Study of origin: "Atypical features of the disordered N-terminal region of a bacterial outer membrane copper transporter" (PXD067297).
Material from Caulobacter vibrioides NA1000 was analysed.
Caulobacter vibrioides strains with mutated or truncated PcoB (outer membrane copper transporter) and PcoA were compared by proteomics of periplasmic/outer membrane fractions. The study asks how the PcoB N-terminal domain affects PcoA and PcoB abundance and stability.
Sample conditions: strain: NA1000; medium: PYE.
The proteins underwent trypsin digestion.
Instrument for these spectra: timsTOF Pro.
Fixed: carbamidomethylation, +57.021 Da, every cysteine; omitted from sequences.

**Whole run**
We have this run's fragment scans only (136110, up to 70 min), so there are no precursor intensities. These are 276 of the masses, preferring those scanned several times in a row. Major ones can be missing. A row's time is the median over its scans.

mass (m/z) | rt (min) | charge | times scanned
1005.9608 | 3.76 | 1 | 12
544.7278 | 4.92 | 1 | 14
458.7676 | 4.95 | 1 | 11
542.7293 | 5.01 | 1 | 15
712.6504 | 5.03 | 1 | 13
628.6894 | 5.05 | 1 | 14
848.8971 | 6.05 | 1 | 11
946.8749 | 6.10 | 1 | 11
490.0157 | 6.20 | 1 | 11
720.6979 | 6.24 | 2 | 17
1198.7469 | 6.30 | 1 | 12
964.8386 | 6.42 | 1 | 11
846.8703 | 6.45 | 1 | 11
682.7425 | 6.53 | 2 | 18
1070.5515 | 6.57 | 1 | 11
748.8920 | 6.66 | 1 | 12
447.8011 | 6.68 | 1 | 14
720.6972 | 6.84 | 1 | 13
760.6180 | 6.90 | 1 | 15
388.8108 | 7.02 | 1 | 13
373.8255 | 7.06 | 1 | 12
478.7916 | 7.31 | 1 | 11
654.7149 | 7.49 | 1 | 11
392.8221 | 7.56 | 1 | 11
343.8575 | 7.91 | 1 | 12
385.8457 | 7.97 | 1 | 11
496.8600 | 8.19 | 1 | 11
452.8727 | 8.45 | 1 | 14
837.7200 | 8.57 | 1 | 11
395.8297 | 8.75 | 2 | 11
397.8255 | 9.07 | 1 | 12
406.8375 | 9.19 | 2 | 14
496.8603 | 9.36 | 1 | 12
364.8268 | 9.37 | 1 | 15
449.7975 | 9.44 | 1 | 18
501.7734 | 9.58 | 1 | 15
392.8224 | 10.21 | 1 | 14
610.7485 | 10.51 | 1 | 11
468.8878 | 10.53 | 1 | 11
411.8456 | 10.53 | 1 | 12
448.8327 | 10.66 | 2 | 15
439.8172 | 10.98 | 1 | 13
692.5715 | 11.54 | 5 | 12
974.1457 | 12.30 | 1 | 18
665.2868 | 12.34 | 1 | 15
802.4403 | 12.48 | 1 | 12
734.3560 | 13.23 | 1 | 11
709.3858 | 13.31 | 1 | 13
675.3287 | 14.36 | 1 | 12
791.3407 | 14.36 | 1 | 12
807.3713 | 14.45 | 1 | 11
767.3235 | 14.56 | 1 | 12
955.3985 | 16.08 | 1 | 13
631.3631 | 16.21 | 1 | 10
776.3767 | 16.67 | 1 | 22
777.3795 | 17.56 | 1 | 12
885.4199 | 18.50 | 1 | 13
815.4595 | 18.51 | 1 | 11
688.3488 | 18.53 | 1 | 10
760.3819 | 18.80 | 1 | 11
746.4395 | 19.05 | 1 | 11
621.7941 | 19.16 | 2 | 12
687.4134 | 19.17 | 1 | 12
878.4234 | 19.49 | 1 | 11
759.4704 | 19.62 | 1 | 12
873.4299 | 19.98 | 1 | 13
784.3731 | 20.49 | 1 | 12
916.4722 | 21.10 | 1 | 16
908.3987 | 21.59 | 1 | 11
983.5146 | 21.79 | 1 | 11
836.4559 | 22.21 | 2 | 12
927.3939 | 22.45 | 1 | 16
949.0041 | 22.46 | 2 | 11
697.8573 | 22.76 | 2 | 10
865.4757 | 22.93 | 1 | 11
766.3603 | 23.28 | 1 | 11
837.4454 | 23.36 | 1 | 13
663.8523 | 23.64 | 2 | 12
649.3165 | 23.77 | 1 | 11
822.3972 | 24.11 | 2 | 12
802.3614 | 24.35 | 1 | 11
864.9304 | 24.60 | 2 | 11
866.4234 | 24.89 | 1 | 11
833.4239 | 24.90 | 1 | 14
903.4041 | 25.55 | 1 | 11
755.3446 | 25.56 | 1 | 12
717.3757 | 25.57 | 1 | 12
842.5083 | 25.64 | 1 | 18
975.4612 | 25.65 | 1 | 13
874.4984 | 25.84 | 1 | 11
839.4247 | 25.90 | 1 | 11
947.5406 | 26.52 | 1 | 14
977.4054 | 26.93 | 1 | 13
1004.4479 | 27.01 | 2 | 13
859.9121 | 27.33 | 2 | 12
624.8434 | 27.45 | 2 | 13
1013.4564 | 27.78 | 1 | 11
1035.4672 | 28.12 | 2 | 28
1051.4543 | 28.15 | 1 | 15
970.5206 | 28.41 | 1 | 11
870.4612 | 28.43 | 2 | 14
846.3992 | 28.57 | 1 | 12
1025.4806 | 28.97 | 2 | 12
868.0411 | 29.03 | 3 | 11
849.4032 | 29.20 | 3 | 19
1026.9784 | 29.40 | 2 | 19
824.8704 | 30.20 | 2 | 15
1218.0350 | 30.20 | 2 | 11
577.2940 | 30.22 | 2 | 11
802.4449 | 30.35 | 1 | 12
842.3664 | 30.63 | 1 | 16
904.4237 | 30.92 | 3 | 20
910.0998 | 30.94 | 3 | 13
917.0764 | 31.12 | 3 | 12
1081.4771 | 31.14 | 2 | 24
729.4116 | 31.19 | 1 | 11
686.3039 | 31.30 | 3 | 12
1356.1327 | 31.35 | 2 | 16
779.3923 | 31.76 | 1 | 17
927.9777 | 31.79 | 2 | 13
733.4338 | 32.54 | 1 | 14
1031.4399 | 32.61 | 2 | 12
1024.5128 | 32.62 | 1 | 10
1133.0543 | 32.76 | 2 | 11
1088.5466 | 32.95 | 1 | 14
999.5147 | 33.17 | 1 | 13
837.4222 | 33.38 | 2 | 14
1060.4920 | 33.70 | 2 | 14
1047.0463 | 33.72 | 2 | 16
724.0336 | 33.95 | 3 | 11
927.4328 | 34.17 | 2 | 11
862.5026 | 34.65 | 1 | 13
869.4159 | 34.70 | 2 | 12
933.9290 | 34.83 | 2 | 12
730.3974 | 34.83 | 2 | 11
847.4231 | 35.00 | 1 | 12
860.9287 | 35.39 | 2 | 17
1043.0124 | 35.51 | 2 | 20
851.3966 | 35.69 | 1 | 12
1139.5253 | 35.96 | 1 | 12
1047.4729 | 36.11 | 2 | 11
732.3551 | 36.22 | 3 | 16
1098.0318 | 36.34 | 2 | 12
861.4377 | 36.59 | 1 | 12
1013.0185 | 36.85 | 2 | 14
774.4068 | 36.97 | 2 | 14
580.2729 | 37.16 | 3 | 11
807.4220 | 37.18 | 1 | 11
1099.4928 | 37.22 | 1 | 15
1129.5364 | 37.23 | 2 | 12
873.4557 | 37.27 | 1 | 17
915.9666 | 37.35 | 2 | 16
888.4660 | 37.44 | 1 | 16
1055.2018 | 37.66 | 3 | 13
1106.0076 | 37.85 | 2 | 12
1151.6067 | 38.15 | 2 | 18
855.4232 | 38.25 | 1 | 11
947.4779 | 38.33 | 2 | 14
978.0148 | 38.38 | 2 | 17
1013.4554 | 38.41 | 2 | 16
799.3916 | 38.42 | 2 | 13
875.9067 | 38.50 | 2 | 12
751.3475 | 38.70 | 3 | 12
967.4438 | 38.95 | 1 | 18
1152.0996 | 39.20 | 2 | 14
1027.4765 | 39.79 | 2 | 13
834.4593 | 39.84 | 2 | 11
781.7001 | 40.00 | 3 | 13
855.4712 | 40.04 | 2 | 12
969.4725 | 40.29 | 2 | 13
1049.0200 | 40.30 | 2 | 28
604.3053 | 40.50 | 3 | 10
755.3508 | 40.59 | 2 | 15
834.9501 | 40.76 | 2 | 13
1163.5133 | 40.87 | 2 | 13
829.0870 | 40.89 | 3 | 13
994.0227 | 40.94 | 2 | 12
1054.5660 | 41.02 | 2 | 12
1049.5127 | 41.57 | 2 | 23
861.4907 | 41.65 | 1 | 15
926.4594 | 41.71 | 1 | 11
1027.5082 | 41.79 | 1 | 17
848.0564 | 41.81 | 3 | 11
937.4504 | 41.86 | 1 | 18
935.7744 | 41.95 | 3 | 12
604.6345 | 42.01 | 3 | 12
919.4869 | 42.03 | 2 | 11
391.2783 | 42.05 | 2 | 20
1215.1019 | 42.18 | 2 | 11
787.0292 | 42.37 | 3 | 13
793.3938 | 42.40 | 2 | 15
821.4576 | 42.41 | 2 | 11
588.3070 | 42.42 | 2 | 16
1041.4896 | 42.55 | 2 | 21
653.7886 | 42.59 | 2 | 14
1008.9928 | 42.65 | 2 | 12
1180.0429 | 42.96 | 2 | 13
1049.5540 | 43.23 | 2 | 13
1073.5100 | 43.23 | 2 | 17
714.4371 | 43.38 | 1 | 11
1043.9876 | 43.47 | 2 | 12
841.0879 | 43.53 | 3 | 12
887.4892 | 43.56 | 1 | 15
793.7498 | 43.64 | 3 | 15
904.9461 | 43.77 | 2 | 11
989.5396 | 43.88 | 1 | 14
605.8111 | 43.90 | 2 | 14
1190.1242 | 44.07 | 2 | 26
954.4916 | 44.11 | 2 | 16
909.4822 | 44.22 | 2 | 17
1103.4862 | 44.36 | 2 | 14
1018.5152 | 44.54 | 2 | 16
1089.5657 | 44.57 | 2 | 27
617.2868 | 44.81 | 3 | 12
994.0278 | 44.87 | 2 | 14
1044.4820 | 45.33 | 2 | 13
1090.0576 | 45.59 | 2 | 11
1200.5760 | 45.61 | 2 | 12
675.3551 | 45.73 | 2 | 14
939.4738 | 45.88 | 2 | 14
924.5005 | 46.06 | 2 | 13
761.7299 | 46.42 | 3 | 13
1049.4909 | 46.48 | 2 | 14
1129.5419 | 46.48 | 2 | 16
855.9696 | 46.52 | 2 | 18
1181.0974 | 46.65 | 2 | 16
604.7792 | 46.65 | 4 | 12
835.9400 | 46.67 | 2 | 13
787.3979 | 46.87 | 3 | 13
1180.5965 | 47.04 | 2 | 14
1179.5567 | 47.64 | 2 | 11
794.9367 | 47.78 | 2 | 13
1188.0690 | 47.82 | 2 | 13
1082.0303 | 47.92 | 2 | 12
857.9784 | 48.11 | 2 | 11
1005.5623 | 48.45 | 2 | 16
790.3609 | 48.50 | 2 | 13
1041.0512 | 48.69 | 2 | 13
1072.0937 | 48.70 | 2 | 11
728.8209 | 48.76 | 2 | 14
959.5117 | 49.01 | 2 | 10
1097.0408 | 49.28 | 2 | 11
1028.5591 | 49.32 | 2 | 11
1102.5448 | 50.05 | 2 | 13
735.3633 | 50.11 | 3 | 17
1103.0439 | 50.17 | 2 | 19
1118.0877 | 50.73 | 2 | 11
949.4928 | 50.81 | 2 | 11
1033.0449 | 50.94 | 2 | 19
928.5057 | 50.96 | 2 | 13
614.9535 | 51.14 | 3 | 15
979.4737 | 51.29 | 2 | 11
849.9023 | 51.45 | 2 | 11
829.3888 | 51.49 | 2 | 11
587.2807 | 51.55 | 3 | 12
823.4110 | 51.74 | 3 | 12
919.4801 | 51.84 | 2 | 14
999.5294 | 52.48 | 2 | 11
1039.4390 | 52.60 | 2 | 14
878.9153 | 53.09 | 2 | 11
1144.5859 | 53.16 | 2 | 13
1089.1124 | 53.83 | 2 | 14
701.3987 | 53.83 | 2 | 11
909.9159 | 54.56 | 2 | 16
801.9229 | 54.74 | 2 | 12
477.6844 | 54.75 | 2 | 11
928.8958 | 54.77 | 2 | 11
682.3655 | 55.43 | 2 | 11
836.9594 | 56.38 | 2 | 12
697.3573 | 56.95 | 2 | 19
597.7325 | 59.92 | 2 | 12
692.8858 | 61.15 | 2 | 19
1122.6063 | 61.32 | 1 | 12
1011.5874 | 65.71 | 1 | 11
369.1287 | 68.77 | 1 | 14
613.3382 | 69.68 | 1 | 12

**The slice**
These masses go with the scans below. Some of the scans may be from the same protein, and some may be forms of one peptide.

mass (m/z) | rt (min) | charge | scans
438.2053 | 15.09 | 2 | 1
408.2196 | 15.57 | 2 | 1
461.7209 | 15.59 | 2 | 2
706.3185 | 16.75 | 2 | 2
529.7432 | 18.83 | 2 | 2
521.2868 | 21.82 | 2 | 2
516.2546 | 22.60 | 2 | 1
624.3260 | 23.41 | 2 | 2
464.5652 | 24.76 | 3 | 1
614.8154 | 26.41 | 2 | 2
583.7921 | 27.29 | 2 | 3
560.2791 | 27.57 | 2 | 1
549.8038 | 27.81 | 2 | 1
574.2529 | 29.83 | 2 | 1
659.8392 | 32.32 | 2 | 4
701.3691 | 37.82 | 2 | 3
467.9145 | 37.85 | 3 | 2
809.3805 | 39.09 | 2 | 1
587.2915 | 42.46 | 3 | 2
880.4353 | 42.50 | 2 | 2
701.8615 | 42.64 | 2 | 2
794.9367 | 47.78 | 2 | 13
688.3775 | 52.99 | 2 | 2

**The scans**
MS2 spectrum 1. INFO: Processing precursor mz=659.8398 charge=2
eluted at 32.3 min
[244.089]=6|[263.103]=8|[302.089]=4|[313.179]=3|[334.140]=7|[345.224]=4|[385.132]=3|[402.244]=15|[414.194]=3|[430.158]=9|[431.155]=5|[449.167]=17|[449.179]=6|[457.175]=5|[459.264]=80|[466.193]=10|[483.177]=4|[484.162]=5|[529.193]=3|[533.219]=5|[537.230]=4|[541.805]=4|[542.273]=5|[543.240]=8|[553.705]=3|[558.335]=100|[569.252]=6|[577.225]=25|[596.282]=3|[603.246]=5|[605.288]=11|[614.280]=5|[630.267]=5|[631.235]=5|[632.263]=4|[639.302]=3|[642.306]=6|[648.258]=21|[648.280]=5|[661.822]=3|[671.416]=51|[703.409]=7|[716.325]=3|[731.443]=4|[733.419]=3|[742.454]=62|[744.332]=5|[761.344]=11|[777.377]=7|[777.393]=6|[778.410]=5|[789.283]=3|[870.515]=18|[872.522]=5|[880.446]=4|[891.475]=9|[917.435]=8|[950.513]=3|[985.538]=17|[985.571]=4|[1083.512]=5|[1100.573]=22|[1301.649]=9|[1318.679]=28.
Fragment assignments:
- 345.224: y(3) +LGR
- 402.244: y(4) +G
- 459.264: y(5) +G
- 558.335: y(6) +V
- 671.416: y(7) +I
- 742.454: y(8) +A
- 870.515: y(9) +Q
- 985.538: y(10) +D
- 1100.573: y(11) +D
- 334.140: b(3) +FAD
- 449.167: b(4) +D
- 577.225: b(5) +Q
- 648.258: b(6) +A
- 761.344: b(7) +I
- 917.435: b(9) +VG
- 542.273: y(11)-NH3 2+
- 431.155: b(4)-H2O
- 631.235: b(6)-NH3
- 1318.679: precursor
- 430.158: int ADDQ
Rank 1: FADDQAIVGGLGR, secure
Protein: Acetyl-coenzyme A carboxylase carboxyl transferase subunit alpha (accA, B8H2N7)

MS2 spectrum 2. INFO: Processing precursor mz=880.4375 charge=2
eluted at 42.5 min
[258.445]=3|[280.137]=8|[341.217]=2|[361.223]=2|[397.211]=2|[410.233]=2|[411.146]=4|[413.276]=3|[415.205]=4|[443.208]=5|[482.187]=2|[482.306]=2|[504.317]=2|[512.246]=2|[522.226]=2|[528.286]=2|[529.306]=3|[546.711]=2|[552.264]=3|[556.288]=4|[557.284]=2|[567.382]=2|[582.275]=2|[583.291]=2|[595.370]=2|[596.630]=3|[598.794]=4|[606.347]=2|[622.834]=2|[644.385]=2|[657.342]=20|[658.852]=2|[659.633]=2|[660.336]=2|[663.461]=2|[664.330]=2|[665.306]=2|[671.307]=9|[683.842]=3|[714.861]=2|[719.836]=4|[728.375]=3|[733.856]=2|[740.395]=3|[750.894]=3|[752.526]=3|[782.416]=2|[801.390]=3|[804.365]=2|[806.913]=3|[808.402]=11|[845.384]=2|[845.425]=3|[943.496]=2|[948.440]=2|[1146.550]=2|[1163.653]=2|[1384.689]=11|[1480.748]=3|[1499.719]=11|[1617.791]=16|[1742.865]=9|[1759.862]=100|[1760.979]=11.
Fragment assignments:
- 657.342: y(6)
- 1480.748: y(12)
- 1617.791: y(13) +H
- 280.137: b(3) +AAH
- 443.208: b(4) +Y
- 556.288: b(5) +L
- 671.307: b(6) +D
- 552.264: b(9) 2+ +FER
- 1384.689: b(12) +PIA
- 1499.719: b(13) +D
- 806.913: b(14) 2+ +L
- 683.842: b(12)-H2O 2+
- 415.205: a(4)
- 528.286: a(5)
- 1759.862: precursor
Rank 1: AAHYLDFERPIADLE, secure
Protein: Acetyl-coenzyme A carboxylase carboxyl transferase subunit alpha (accA, B8H2N7)

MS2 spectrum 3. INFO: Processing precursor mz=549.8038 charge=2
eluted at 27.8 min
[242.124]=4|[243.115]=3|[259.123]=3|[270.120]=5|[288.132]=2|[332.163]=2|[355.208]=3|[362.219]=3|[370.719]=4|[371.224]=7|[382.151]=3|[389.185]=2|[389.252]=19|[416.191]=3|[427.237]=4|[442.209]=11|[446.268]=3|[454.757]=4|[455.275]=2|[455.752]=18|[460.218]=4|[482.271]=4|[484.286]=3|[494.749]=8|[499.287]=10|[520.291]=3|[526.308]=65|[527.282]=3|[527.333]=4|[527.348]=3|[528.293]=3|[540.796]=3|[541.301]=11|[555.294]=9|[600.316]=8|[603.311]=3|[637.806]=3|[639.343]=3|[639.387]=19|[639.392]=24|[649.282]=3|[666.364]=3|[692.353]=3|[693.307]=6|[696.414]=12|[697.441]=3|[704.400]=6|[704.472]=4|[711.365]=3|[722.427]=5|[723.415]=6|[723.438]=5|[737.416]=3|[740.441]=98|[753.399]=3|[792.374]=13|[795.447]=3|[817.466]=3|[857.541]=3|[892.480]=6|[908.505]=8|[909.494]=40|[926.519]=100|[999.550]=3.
Fragment assignments:
- 389.252: y(3) +TLR
- 526.308: y(4) +H
- 639.392: y(5) +I
- 740.441: y(6) +T
- 370.719: y(6) 2+
- 926.519: y(7) +W
- 499.287: y(8) 2+ +A
- 460.218: b(4)
- 722.427: y(6)-H2O
- 723.415: y(6)-NH3
- 908.505: y(7)-H2O
- 909.494: y(7)-NH3
- 454.757: y(7)-H2O 2+
- 442.209: b(4)-H2O
- 555.294: b(5)-H2O
- 692.353: b(6)-H2O
- 540.796: precursor-H2O 2+
- 288.132: int WT
Rank 1: TAWTIHTLR, secure
Protein: DUF2170 domain-containing protein (CCNA_02448, A0A0H3C934)

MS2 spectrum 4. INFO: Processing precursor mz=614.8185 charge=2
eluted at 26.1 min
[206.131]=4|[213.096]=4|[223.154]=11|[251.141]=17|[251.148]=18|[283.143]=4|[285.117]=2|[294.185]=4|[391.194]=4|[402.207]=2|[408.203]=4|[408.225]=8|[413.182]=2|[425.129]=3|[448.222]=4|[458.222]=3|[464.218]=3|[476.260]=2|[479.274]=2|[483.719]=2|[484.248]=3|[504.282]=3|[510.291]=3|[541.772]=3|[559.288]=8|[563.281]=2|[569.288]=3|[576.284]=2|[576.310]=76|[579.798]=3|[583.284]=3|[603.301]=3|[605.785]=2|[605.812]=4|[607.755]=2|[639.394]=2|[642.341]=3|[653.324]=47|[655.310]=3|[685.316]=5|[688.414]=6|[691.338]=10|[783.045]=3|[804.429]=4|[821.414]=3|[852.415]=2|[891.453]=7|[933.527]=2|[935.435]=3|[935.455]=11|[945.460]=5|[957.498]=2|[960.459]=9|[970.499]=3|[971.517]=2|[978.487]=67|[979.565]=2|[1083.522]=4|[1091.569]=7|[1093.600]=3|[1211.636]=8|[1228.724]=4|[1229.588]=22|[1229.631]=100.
Fragment assignments:
- 408.225: y(3) +NFK
- 576.310: y(5) +PA
- 691.338: y(6) +D
- 804.429: y(7) +I
- 891.453: y(8) +S
- 978.487: y(9) +S
- 1091.569: y(10) +I
- 251.148: b(2) +HI
- 653.324: b(6)
- 821.414: b(8) +PA
- 935.455: b(9) +N
- 391.194: y(3)-NH3
- 559.288: y(5)-NH3
- 402.207: b(8)-H2O 2+
- 223.154: a(2)
- 605.812: precursor-H2O 2+
Rank 1: HISSIDPANFK, secure
Protein: 2-dehydro-3-deoxygluconokinase (CCNA_01563, A0A0H3C7R2)

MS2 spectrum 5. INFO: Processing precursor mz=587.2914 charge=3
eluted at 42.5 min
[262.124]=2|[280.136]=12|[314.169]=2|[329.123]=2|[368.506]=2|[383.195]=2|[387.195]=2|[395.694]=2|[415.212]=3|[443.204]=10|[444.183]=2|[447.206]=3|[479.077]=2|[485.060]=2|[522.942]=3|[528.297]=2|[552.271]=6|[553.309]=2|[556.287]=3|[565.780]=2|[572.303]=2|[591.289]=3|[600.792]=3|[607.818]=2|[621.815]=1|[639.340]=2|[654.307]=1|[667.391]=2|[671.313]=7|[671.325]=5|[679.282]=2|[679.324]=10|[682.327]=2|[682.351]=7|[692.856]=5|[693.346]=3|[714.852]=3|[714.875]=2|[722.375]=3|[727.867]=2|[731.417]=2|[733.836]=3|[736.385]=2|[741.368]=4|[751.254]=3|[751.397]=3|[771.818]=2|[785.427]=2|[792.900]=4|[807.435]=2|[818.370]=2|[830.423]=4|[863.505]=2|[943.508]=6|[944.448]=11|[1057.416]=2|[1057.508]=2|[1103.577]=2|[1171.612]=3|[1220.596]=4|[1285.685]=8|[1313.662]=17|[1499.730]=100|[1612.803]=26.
The same neutral mass as scan 2, at another charge and at about the same time. The peaks in common include scan 2's b(3), b(4), b(5), b(6), b(9) 2+ and b(13).
Fragment assignments:
- 447.206: y(4)
- 280.136: b(3) +AAH
- 443.204: b(4) +Y
- 556.287: b(5) +L
- 671.313: b(6) +D
- 818.370: b(7) +F
- 552.271: b(9) 2+ +ER
- 600.792: b(10) 2+ +P
- 1313.662: b(11) +I
- 692.856: b(12) 2+ +A
- 1499.730: b(13) +D
- 1612.803: b(14) +L
- 639.340: y(6)-H2O
- 741.368: b(13)-H2O 2+
Rank 1: AAHYLDFERPIADLE, secure
Protein: Acetyl-coenzyme A carboxylase carboxyl transferase subunit alpha (accA, B8H2N7)

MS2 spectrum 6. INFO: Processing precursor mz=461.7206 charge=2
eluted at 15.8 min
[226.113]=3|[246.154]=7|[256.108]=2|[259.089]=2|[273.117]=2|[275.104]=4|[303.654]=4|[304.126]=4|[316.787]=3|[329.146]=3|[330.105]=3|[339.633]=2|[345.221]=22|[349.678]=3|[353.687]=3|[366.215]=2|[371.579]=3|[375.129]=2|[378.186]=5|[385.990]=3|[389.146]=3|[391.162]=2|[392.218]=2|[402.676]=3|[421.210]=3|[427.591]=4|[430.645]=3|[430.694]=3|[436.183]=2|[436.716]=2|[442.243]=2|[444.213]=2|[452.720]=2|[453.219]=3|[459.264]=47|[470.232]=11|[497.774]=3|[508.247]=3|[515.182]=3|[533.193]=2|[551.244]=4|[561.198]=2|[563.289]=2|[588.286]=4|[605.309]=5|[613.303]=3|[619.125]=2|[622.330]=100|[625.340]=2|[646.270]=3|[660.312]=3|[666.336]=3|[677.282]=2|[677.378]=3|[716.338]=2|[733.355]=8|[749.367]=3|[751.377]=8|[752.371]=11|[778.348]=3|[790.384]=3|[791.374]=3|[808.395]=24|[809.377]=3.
Fragment assignments:
- 246.154: y(2) +AR
- 345.221: y(3) +V
- 459.264: y(4) +N
- 622.330: y(5) +Y
- 751.377: y(6) +E
- 808.395: y(7) +G
- 677.282: b(7)
- 442.243: y(4)-NH3
- 605.309: y(5)-NH3
- 733.355: y(6)-H2O
- 790.384: y(7)-H2O
- 791.374: y(7)-NH3
- 561.198: b(6)-NH3
- 452.720: precursor-H2O 2+
Rank 1: GGGEYNVAR, secure
Protein: 2-dehydro-3-deoxygluconokinase (CCNA_01563, A0A0H3C7R2)

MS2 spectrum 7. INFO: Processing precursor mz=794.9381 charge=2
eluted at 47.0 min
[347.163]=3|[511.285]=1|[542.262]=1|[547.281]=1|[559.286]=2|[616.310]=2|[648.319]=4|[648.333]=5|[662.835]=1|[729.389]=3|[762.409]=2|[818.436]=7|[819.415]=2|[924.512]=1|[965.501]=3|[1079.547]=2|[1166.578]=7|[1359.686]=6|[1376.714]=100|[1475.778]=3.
Fragment assignments:
- 347.163: y(3) +DGR
- 547.281: y(5) +TV
- 648.333: y(6) +T
- 818.436: y(8) +GI
- 965.501: y(9) +F
- 1079.547: y(10) +N
- 1166.578: y(11) +S
- 1376.714: y(13) +PL
- 1475.778: y(14) +V
- 1359.686: y(13)-NH3
- 729.389: y(14)-H2O 2+
- 924.512: b(9)-NH3
- 559.286: int PLSNF
- 616.310: int PLSNFG
Rank 1: IVPLSNFGITTVDGR, secure
Protein: DUF2170 domain-containing protein (CCNA_02448, A0A0H3C934)

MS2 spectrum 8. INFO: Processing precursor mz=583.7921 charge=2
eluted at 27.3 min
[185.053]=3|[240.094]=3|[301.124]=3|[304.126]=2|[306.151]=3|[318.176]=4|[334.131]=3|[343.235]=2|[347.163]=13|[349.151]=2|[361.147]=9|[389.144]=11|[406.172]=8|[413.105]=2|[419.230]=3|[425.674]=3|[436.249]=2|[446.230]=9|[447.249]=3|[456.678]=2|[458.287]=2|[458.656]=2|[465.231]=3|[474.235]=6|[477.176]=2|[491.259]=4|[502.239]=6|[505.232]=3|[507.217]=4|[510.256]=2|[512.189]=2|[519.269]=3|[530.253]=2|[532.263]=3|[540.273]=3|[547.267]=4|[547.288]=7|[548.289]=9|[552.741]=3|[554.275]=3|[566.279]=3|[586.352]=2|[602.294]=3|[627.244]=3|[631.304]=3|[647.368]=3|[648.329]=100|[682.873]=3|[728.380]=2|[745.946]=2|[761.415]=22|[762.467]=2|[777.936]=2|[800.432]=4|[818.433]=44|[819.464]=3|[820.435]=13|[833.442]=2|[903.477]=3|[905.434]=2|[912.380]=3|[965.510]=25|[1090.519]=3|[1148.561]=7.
Against scan 7, this peptide measures about 422.29 Da lighter. The peaks in common include that scan's y(3), y(5), y(6), y(8) and y(9).
Fragment assignments:
- 347.163: y(3) +DGR
- 446.230: y(4) +V
- 547.288: y(5) +T
- 648.329: y(6) +T
- 761.415: y(7) +I
- 818.433: y(8) +G
- 965.510: y(9) +F
- 540.273: y(10) 2+ +N
- 349.151: b(3) +SNF
- 406.172: b(4) +G
- 820.435: b(8)
- 530.253: y(5)-NH3
- 631.304: y(6)-NH3
- 800.432: y(8)-H2O
- 185.053: b(2)-NH3
- 389.144: b(4)-NH3
- 502.239: b(5)-NH3
- 602.294: b(6)-H2O
- 419.230: int FGIT
Rank 1: SNFGITTVDGR, secure
Protein: DUF2170 domain-containing protein (CCNA_02448, A0A0H3C934)

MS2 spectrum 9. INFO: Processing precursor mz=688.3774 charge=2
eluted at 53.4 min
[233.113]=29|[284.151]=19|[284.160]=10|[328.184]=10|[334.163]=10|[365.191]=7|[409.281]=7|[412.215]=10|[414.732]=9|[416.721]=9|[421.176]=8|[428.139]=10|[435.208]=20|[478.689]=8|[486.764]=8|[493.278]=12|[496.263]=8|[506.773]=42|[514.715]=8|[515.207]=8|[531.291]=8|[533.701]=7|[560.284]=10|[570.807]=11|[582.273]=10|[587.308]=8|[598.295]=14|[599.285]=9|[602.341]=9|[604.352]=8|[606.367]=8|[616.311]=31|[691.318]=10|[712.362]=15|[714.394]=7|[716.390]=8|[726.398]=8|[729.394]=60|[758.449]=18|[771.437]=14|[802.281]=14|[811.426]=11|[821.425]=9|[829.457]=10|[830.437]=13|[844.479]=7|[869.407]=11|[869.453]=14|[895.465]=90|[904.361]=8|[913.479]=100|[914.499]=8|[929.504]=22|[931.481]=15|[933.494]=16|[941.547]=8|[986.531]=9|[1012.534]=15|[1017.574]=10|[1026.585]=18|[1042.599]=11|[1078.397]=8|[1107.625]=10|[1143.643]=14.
Fragment assignments:
- 233.113: y(2) +VD
- 334.163: y(3) +T
- 435.208: y(4) +T
- 771.437: b(7)
- 941.547: b(9) +GI
- 1042.599: b(10) +T
- 1143.643: b(11) +T
- 587.308: y(6)-H2O
- 606.367: b(6)-H2O
- 811.426: b(8)-NH3
Rank 1: IVPLSNFGITTVD, favoured
Protein: DUF2170 domain-containing protein (CCNA_02448, A0A0H3C934), if the peptide is right

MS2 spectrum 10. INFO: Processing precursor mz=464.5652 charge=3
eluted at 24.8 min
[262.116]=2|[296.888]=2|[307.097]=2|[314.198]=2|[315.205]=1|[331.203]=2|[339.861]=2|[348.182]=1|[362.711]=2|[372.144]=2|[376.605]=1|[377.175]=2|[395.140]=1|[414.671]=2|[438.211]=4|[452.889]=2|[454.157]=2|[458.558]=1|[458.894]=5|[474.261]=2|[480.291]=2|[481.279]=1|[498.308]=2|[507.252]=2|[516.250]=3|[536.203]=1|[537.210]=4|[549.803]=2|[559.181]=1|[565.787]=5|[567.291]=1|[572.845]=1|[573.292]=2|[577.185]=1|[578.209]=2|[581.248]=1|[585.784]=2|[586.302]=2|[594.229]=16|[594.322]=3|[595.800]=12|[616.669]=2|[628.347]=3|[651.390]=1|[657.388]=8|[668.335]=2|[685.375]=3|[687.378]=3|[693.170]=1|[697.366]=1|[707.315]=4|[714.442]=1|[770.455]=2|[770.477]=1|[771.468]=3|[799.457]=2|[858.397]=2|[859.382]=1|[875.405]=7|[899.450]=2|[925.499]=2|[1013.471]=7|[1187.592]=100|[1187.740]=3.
Fragment assignments:
- 377.175: y(3) +SDR
- 537.210: y(4) +C
- 594.229: y(5) +G
- 707.315: y(6) +L
- 875.405: y(8) +PA
- 438.211: y(8) 2+
- 516.250: y(9) 2+ +R
- 565.787: y(10) 2+ +V
- 1187.592: y(11) +G
- 262.116: b(3) +GFG
- 685.375: b(7)
- 507.252: y(9)-H2O 2+
- 585.784: y(11)-NH3 2+
- 458.558: precursor-H2O 3+
- 458.894: precursor-NH3 3+
Rank 1: GFGVRPALGCSDR, secure
Protein: 2-dehydro-3-deoxygluconokinase (CCNA_01563, A0A0H3C7R2)

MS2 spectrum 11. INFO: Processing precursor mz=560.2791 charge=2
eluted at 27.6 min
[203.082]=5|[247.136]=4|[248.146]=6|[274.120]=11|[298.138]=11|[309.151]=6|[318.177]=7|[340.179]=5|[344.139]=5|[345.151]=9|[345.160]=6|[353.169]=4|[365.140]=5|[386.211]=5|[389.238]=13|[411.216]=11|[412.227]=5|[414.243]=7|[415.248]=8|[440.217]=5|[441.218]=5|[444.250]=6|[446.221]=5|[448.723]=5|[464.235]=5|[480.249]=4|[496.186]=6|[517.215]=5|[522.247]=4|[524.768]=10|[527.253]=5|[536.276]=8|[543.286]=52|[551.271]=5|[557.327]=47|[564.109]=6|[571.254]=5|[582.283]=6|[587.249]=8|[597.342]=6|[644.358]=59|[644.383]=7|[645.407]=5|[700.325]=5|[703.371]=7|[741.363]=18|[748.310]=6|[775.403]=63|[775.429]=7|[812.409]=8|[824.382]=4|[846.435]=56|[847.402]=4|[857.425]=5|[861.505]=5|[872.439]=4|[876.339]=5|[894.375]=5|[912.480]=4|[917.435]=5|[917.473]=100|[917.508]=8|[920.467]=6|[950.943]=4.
Fragment assignments:
- 389.238: y(3) +ELK
- 557.327: y(5) +PA
- 644.358: y(6) +S
- 775.403: y(7) +M
- 846.435: y(8) +A
- 917.473: y(9) +A
- 524.768: y(10) 2+ +M
- 203.082: b(2) +AM
- 274.120: b(3) +A
- 345.160: b(4) +A
- 551.271: precursor-H2O 2+
- 298.138: int PAE
Rank 1: AMAAMSPAELK, secure
Protein: Acetyl-coenzyme A carboxylase carboxyl transferase subunit alpha (accA, B8H2N7)

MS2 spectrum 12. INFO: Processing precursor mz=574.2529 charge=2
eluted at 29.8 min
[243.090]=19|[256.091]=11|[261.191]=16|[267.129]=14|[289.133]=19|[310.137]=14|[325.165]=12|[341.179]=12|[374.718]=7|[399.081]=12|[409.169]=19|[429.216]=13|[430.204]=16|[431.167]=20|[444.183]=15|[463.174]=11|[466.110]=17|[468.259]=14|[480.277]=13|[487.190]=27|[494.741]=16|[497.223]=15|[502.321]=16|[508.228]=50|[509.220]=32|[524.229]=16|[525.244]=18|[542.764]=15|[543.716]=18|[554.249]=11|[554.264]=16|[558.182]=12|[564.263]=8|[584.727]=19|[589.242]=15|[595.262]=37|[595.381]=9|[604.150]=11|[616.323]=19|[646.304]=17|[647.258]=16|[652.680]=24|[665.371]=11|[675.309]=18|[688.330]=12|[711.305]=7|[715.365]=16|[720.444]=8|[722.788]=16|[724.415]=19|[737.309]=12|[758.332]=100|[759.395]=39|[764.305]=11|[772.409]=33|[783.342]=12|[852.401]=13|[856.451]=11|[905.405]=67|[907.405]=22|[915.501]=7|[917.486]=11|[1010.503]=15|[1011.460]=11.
Fragment assignments:
- 524.229: y(4)
- 595.262: y(5) +A
- 758.332: y(6) +Y
- 905.405: y(7) +F
- 711.305: b(7)
- 289.133: y(2)-NH3
- 508.228: y(8)-H2O 2+
Rank 1: GGQFYASMMR, secure
Protein: 2-dehydro-3-deoxygluconokinase (CCNA_01563, A0A0H3C7R2)

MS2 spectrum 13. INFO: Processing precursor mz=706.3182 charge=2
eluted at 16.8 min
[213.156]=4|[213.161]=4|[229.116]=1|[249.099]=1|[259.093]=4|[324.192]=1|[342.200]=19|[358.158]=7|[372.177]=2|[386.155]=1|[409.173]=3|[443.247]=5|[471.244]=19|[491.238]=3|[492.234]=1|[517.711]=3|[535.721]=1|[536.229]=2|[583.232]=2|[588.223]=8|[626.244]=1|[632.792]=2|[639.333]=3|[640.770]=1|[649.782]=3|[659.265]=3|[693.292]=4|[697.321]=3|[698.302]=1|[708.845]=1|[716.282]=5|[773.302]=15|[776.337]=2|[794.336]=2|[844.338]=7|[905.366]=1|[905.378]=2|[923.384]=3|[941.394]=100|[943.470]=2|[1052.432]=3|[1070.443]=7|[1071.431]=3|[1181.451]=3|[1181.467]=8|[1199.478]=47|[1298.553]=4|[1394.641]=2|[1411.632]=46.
Fragment assignments:
- 588.223: y(5)
- 659.265: y(6) +A
- 716.282: y(7) +G
- 773.302: y(8) +G
- 844.338: y(9) +A
- 941.394: y(10) +P
- 1070.443: y(11) +E
- 535.721: y(11) 2+
- 1199.478: y(12) +E
- 1298.553: y(13) +V
- 649.782: y(13) 2+
- 213.161: b(2) +IV
- 342.200: b(3) +E
- 471.244: b(4) +E
- 639.333: b(6) +PA
- 632.792: b(13) 2+
- 923.384: y(10)-H2O
- 1052.432: y(11)-H2O
- 1181.467: y(12)-H2O
- 640.770: y(13)-H2O 2+
- 324.192: b(3)-H2O
- 943.470: b(10)-H2O
- 443.247: a(4)
- 697.321: precursor-H2O 2+
- 1411.632: precursor
- 229.116: int VE
- 259.093: int EE
- 358.158: int VEE
- 491.238: int PAGGAH
Rank 1: IVEEPAGGAHSDTE, secure
Protein: Acetyl-coenzyme A carboxylase carboxyl transferase subunit alpha (accA, B8H2N7)

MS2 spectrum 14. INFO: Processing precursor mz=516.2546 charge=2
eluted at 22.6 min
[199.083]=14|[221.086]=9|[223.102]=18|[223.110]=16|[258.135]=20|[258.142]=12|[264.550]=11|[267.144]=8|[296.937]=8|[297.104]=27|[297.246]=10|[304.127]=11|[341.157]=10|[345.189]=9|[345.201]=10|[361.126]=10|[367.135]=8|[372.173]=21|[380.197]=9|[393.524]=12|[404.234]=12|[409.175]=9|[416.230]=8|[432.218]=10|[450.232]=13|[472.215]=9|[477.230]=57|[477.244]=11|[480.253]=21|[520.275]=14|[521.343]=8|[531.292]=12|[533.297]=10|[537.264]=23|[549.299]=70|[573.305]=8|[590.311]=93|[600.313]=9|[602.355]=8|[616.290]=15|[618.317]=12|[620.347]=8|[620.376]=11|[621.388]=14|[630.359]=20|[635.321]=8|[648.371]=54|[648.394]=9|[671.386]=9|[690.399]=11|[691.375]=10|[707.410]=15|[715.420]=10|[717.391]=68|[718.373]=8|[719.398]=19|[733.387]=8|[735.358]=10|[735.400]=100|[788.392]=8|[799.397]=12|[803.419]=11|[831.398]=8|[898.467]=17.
Fragment assignments:
- 297.104: y(2) +YD
- 450.232: b(4)
- 549.299: b(5) +V
- 648.371: b(6) +V
- 735.400: b(7) +S
- 898.467: b(8) +Y
- 432.218: b(4)-H2O
- 531.292: b(5)-H2O
- 630.359: b(6)-H2O
- 717.391: b(7)-H2O
- 718.373: b(7)-NH3
- 620.376: a(6)
- 707.410: a(7)
- 258.142: int GTV
Rank 1: KYGTVVSYD, secure
Protein: 2-dehydro-3-deoxygluconokinase (CCNA_01563, A0A0H3C7R2)

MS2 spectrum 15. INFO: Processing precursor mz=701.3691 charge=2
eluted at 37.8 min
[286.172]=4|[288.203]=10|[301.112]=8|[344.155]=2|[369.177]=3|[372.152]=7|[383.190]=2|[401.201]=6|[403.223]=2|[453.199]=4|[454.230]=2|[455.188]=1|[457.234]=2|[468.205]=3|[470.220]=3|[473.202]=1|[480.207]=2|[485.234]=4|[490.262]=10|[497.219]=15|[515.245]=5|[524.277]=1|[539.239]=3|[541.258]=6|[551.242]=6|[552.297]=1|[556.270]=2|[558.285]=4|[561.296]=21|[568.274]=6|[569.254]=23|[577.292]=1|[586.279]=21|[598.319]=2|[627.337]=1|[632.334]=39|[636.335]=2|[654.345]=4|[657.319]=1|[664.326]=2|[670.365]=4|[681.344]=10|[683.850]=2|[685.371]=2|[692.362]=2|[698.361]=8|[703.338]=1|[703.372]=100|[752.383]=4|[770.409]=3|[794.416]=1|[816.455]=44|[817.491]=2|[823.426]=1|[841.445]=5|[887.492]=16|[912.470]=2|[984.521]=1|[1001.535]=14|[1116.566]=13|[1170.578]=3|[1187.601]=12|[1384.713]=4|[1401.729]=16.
Fragment assignments:
- 288.203: y(2) +LR
- 403.223: y(3) +D
- 490.262: y(4) +S
- 561.296: y(5) +A
- 632.334: y(6) +A
- 703.372: y(7) +A
- 816.455: y(8) +I
- 887.492: y(9) +A
- 1001.535: y(10) +N
- 1116.566: y(11) +D
- 1187.601: y(12) +A
- 286.172: b(3) +TLA
- 401.201: b(4) +D
- 515.245: b(5) +N
- 586.279: b(6) +A
- 770.409: b(8) +IA
- 841.445: b(9) +A
- 912.470: b(10) +A
- 685.371: y(7)-H2O
- 984.521: y(10)-NH3
- 1170.578: y(12)-NH3
- 383.190: b(4)-H2O
- 568.274: b(6)-H2O
- 569.254: b(6)-NH3
- 752.383: b(8)-H2O
- 823.426: b(9)-H2O
- 558.285: a(6)
- 692.362: precursor-H2O 2+
- 1401.729: precursor
- 301.112: int ADN
- 372.152: int ADNA
Rank 1: TLADNAIAAASDLR, secure
Protein: DUF2170 domain-containing protein (CCNA_02448, A0A0H3C934)

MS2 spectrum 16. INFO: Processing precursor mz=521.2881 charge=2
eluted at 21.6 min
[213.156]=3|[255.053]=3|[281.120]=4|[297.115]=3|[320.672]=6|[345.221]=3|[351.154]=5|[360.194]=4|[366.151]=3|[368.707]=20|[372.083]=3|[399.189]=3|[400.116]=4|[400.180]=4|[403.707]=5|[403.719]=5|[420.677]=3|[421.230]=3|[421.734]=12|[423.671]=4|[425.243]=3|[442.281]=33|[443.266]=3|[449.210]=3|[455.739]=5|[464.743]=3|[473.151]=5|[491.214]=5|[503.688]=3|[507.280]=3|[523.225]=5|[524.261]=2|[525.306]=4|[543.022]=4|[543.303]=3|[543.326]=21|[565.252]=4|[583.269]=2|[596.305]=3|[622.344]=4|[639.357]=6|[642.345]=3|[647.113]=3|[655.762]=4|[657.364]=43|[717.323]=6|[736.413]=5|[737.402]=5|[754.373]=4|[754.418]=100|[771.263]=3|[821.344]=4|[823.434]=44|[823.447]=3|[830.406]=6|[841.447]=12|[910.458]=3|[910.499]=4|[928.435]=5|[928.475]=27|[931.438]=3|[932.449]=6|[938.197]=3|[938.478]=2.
Fragment assignments:
- 345.221: y(3) +GLR
- 442.281: y(4) +P
- 543.326: y(5) +T
- 657.364: y(6) +N
- 754.418: y(7) +P
- 841.447: y(8) +S
- 421.230: y(8) 2+
- 928.475: y(9) +S
- 464.743: y(9) 2+
- 754.373: b(8)
- 425.243: y(4)-NH3
- 525.306: y(5)-H2O
- 639.357: y(6)-H2O
- 320.672: y(6)-NH3 2+
- 736.413: y(7)-H2O
- 737.402: y(7)-NH3
- 368.707: y(7)-H2O 2+
- 823.447: y(8)-H2O
- 910.458: y(9)-H2O
- 455.739: y(9)-H2O 2+
- 583.269: b(6)-NH3
- 400.180: int SPNT
Rank 1: ISSPNTPGLR, secure
Protein: Dihydroorotate dehydrogenase (quinone) (CCNA_00562, A0A0H3C744)

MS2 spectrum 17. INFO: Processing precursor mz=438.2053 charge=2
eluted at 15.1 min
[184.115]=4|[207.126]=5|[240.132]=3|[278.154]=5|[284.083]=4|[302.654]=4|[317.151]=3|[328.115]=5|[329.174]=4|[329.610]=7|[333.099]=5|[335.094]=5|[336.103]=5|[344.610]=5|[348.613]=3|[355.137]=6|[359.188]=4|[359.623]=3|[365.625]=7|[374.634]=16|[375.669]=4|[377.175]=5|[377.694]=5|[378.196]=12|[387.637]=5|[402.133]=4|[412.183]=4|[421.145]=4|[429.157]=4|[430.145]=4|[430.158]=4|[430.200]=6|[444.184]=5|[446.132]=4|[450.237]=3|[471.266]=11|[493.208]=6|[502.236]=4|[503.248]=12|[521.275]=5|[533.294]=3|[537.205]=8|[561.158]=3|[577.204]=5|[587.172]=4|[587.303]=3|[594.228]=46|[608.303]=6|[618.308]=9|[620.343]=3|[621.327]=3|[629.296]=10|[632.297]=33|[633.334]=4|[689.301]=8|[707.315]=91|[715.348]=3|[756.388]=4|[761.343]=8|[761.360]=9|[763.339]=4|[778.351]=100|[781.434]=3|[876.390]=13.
Against scan 10, this peptide measures about 516.28 Da lighter. Recurring here: that scan's y(3), y(4), y(5) and y(6).
Fragment assignments:
- 377.175: y(3) +SDR
- 537.205: y(4) +C
- 594.228: y(5) +G
- 707.315: y(6) +L
- 778.351: y(7) +A
- 577.204: y(5)-NH3
- 689.301: y(6)-H2O
Rank 1: PALGCSDR, secure
Protein: 2-dehydro-3-deoxygluconokinase (CCNA_01563, A0A0H3C7R2)

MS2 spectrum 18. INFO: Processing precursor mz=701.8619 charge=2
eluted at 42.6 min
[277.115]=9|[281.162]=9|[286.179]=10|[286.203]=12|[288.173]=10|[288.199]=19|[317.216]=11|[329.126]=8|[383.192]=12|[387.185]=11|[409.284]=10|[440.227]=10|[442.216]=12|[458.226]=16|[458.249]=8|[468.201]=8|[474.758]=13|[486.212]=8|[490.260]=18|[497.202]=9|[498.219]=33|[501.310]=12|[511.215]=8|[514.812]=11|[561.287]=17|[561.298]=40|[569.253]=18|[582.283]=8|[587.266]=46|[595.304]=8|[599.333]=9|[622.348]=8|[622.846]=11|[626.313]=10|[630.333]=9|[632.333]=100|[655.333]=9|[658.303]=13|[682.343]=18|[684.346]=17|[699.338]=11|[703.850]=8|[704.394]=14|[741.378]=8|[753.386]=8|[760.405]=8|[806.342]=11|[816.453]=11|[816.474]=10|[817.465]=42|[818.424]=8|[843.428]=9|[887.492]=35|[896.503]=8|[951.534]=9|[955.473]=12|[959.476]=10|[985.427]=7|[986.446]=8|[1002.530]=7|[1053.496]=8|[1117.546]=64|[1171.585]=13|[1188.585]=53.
Relative to scan 15, this peptide measures about 0.99 Da heavier. Shared peaks include that scan's b(3), y(2), y(4), y(5), y(6), y(8) and y(9). Moved by the same mass: scan 15's b(6) to 587.266, y(10) to 1002.530, y(11) to 1117.546, y(12) to 1188.585.
Fragment assignments:
- 288.199: y(2) +LR
- 490.260: y(4) +SD
- 561.298: y(5) +A
- 632.333: y(6) +A
- 816.453: y(8) +IA
- 887.492: y(9) +A
- 1002.530: y(10) +N(+0.98)
- 1117.546: y(11) +D
- 1188.585: y(12) +A
- 286.179: b(3) +TLA
- 587.266: b(6) +DN(+0.98)A
- 383.192: b(4)-H2O
- 498.219: b(5)-H2O
- 569.253: b(6)-H2O
- 682.343: b(7)-H2O
- 753.386: b(8)-H2O
- 387.185: int ASDL
Rank 1: TLADN(+0.98)AIAAASDLR, secure
Protein: DUF2170 domain-containing protein (CCNA_02448, A0A0H3C934)

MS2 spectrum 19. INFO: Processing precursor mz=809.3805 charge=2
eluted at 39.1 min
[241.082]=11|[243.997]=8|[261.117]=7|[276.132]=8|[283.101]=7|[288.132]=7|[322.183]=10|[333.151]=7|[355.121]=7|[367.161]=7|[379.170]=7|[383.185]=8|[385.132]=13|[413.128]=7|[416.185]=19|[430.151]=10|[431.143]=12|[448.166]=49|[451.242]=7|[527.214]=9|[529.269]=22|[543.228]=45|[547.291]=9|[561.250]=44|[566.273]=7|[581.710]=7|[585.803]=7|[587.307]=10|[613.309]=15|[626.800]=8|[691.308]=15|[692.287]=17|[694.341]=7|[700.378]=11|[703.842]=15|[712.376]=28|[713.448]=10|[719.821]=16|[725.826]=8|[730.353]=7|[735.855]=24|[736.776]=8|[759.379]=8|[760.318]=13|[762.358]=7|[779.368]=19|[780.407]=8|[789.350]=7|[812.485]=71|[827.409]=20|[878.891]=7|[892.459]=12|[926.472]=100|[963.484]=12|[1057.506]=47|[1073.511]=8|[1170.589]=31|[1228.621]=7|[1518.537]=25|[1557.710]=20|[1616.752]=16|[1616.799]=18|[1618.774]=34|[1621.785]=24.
Fragment assignments:
- 448.166: y(4)
- 561.250: y(5) +I
- 692.287: y(6) +M
- 322.183: b(3) +HIA
- 613.309: b(5) +QY
- 712.376: b(6) +V
- 827.409: b(7) +D
- 926.472: b(8) +V
- 1057.506: b(9) +M
- 529.269: b(9) 2+
- 1170.589: b(10) +I
- 585.803: b(10) 2+
- 735.855: b(13) 2+ +GNE
- 430.151: y(4)-H2O
- 431.143: y(4)-NH3
Rank 1: HIAQYVDVMIGNEE, secure
Protein: 2-dehydro-3-deoxygluconokinase (CCNA_01563, A0A0H3C7R2)

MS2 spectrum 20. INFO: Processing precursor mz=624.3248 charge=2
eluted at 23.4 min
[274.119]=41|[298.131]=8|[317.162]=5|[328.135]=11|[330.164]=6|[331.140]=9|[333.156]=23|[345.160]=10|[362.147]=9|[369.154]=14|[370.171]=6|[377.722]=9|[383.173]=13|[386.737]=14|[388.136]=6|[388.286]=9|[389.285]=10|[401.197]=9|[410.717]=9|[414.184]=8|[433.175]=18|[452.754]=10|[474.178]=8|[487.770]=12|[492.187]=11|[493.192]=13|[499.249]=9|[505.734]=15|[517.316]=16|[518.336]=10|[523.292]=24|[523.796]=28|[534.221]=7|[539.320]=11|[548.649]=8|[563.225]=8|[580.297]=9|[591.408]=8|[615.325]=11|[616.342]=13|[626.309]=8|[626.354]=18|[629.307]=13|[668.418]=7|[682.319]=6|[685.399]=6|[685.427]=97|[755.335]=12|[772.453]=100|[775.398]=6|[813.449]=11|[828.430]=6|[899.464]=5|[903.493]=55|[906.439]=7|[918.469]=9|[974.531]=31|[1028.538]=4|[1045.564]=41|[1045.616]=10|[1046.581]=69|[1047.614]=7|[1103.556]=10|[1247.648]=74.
Against scan 11, this peptide measures about 128.09 Da heavier. The peaks in common include that scan's b(3) and b(4). Shifted by that mass: scan 11's y(5) to 685.427 (y(6) here), y(6) to 772.453 (y(7) here), y(7) to 903.493 (y(8) here), y(8) to 974.531 (y(9) here), y(9) to 1045.564 (y(10) here).
Fragment assignments:
- 388.286: y(3) +LKK
- 685.427: y(6) +PAE
- 772.453: y(7) +S
- 386.737: y(7) 2+
- 903.493: y(8) +M
- 974.531: y(9) +A
- 487.770: y(9) 2+
- 1045.564: y(10) +A
- 523.292: y(10) 2+
- 274.119: b(3) +AMA
- 345.160: b(4) +A
- 563.225: b(6) +MS
- 377.722: y(7)-H2O 2+
- 1028.538: y(10)-NH3
- 580.297: y(11)-NH3 2+
- 317.162: a(4)
- 615.325: precursor-H2O 2+
- 1247.648: precursor
- 539.320: int PAELK
- 523.796: y(10) 2+ iso1
Rank 1: AMAAMSPAELKK, secure
Protein: Acetyl-coenzyme A carboxylase carboxyl transferase subunit alpha (accA, B8H2N7)

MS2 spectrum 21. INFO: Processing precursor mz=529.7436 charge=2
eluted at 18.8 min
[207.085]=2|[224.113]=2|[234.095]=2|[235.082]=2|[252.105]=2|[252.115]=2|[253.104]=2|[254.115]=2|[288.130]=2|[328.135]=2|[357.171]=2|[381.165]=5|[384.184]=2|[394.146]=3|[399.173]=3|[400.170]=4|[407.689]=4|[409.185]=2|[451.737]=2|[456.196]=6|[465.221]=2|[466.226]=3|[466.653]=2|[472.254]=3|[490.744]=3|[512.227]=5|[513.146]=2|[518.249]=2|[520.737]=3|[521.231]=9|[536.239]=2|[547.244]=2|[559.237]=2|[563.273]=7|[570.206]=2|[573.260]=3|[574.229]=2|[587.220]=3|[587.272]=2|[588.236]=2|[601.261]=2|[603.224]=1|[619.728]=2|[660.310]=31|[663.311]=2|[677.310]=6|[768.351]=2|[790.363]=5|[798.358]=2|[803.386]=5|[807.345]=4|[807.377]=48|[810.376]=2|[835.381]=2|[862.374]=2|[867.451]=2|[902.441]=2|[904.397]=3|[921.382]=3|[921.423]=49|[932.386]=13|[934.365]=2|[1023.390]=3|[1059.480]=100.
Fragment assignments:
- 472.254: y(4)
- 660.310: y(6) +GM
- 807.377: y(7) +F
- 921.423: y(8) +N
- 252.105: b(2) +HN
- 399.173: b(3) +F
- 456.196: b(4) +G
- 407.689: b(7) 2+ +MAR
- 384.184: y(3)-NH3
- 790.363: y(7)-NH3
- 904.397: y(8)-NH3
- 234.095: b(2)-H2O
- 235.082: b(2)-NH3
- 381.165: b(3)-H2O
- 570.206: b(5)-NH3
- 224.113: a(2)
- 520.737: precursor-H2O 2+
- 521.231: precursor-NH3 2+
Rank 1: HNFGMARPE, secure
Protein: Acetyl-coenzyme A carboxylase carboxyl transferase subunit alpha (accA, B8H2N7)

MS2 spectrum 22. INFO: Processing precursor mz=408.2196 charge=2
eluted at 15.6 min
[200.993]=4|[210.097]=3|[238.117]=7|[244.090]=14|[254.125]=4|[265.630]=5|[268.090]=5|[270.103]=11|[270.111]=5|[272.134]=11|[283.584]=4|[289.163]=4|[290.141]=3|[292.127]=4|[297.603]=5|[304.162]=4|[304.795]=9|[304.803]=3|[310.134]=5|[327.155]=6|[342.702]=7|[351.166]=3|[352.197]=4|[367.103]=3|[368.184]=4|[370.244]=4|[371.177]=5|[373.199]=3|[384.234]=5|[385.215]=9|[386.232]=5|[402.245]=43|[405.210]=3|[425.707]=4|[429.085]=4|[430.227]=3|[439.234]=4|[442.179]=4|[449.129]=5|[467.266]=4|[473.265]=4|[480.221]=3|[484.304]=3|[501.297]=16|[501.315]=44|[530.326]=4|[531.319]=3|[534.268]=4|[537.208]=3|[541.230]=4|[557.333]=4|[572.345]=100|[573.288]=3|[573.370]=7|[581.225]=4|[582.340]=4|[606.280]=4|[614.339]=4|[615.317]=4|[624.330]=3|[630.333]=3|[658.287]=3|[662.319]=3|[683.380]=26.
Fragment assignments:
- 289.163: y(2) +NR
- 402.245: y(3) +I
- 501.315: y(4) +V
- 572.345: y(5) +A
- 244.090: b(2) +DQ
- 272.134: y(2)-NH3
- 384.234: y(3)-H2O
- 385.215: y(3)-NH3
- 683.380: y(6)-NH3
Rank 1: DQAVINR, probable
Protein: Dihydroorotate dehydrogenase (quinone) (CCNA_00562, A0A0H3C744)

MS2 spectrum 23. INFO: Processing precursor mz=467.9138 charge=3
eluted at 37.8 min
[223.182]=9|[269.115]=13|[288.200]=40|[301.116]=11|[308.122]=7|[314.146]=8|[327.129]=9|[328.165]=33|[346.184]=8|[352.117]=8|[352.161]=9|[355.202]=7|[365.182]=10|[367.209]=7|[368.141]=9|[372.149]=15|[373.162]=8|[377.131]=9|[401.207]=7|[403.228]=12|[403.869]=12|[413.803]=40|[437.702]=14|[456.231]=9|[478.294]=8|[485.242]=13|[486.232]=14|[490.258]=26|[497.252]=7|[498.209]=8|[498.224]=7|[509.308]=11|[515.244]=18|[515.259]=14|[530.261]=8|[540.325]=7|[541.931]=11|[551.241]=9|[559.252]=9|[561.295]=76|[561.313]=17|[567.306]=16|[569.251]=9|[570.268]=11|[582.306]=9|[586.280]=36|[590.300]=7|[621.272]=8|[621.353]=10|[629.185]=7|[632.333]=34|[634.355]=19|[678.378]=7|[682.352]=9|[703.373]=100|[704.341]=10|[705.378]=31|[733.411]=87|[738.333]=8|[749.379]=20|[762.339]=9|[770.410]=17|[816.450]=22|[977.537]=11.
Same neutral mass as scan 15, at another charge and at about the same time. The peaks in common include scan 15's b(8), y(2), y(3), y(4), y(5), y(6), y(7) and y(8).
Fragment assignments:
- 288.200: y(2) +LR
- 403.228: y(3) +D
- 490.258: y(4) +S
- 561.295: y(5) +A
- 632.333: y(6) +A
- 703.373: y(7) +A
- 816.450: y(8) +I
- 401.207: b(4)
- 515.244: b(5) +N
- 586.280: b(6) +A
- 770.410: b(8) +IA
- 498.224: b(5)-NH3
- 569.251: b(6)-NH3
- 682.352: b(7)-NH3
- 301.116: int ADN
- 372.149: int ADNA
Rank 1: TLADNAIAAASDLR, secure
Protein: DUF2170 domain-containing protein (CCNA_02448, A0A0H3C934)

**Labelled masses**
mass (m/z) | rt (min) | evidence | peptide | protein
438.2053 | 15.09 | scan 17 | PALGCSDR | 2-dehydro-3-deoxygluconokinase (A0A0H3C7R2)
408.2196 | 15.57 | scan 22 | DQAVINR | Dihydroorotate dehydrogenase (quinone) (A0A0H3C744)
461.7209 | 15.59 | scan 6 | GGGEYNVAR | 2-dehydro-3-deoxygluconokinase (A0A0H3C7R2)
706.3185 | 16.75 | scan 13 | IVEEPAGGAHSDTE | accA
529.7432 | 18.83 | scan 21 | HNFGMARPE | accA
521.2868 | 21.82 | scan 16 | ISSPNTPGLR | Dihydroorotate dehydrogenase (quinone) (A0A0H3C744)
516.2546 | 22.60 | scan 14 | KYGTVVSYD | 2-dehydro-3-deoxygluconokinase (A0A0H3C7R2)
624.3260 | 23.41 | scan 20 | AMAAMSPAELKK | accA
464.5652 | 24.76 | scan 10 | GFGVRPALGCSDR | 2-dehydro-3-deoxygluconokinase (A0A0H3C7R2)
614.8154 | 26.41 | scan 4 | HISSIDPANFK | 2-dehydro-3-deoxygluconokinase (A0A0H3C7R2)
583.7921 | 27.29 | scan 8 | SNFGITTVDGR | DUF2170 domain-containing protein (A0A0H3C934)
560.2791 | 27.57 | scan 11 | AMAAMSPAELK | accA
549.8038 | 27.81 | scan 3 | TAWTIHTLR | DUF2170 domain-containing protein (A0A0H3C934)
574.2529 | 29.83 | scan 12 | GGQFYASMMR | 2-dehydro-3-deoxygluconokinase (A0A0H3C7R2)
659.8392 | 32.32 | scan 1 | FADDQAIVGGLGR | accA
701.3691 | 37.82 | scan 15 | TLADNAIAAASDLR | DUF2170 domain-containing protein (A0A0H3C934)
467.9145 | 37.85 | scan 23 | TLADNAIAAASDLR | DUF2170 domain-containing protein (A0A0H3C934)
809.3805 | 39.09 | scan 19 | HIAQYVDVMIGNEE | 2-dehydro-3-deoxygluconokinase (A0A0H3C7R2)
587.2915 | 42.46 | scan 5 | AAHYLDFERPIADLE | accA
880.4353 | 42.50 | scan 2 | AAHYLDFERPIADLE | accA
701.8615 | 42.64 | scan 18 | TLADN(+0.98)AIAAASDLR | DUF2170 domain-containing protein (A0A0H3C934)
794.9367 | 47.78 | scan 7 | IVPLSNFGITTVDGR | DUF2170 domain-containing protein (A0A0H3C934)
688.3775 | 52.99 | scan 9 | IVPLSNFGITTVD (uncertain) | DUF2170 domain-containing protein (A0A0H3C934), if the peptide is right

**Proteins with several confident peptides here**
- Scans 1, 2, 5, 11, 13, 20 and 21: 6 peptides of Acetyl-coenzyme A carboxylase carboxyl transferase subunit alpha (accA, B8H2N7). These scans cover residues 2-16, 93-105, 128-136, 265-278 and 294-305 of its 320 residues.
- Scans 3, 7, 8, 15, 18 and 23: 4 peptides of DUF2170 domain-containing protein (CCNA_02448, A0A0H3C934). These scans cover residues 78-86, 161-175 and 199-212 of its 223 residues. Scan 9 may belong here too.
- Scans 4, 6, 10, 12, 14, 17 and 19: 7 peptides of 2-dehydro-3-deoxygluconokinase (CCNA_01563, A0A0H3C7R2). These scans cover residues 46-54, 115-127, 180-188, 211-224, 240-250 and 288-297 of its 368 residues.
- Scans 16 and 22: 2 peptides of Dihydroorotate dehydrogenase (quinone) (CCNA_00562, A0A0H3C744). These scans cover residues 104-110 and 170-179 of its 352 residues.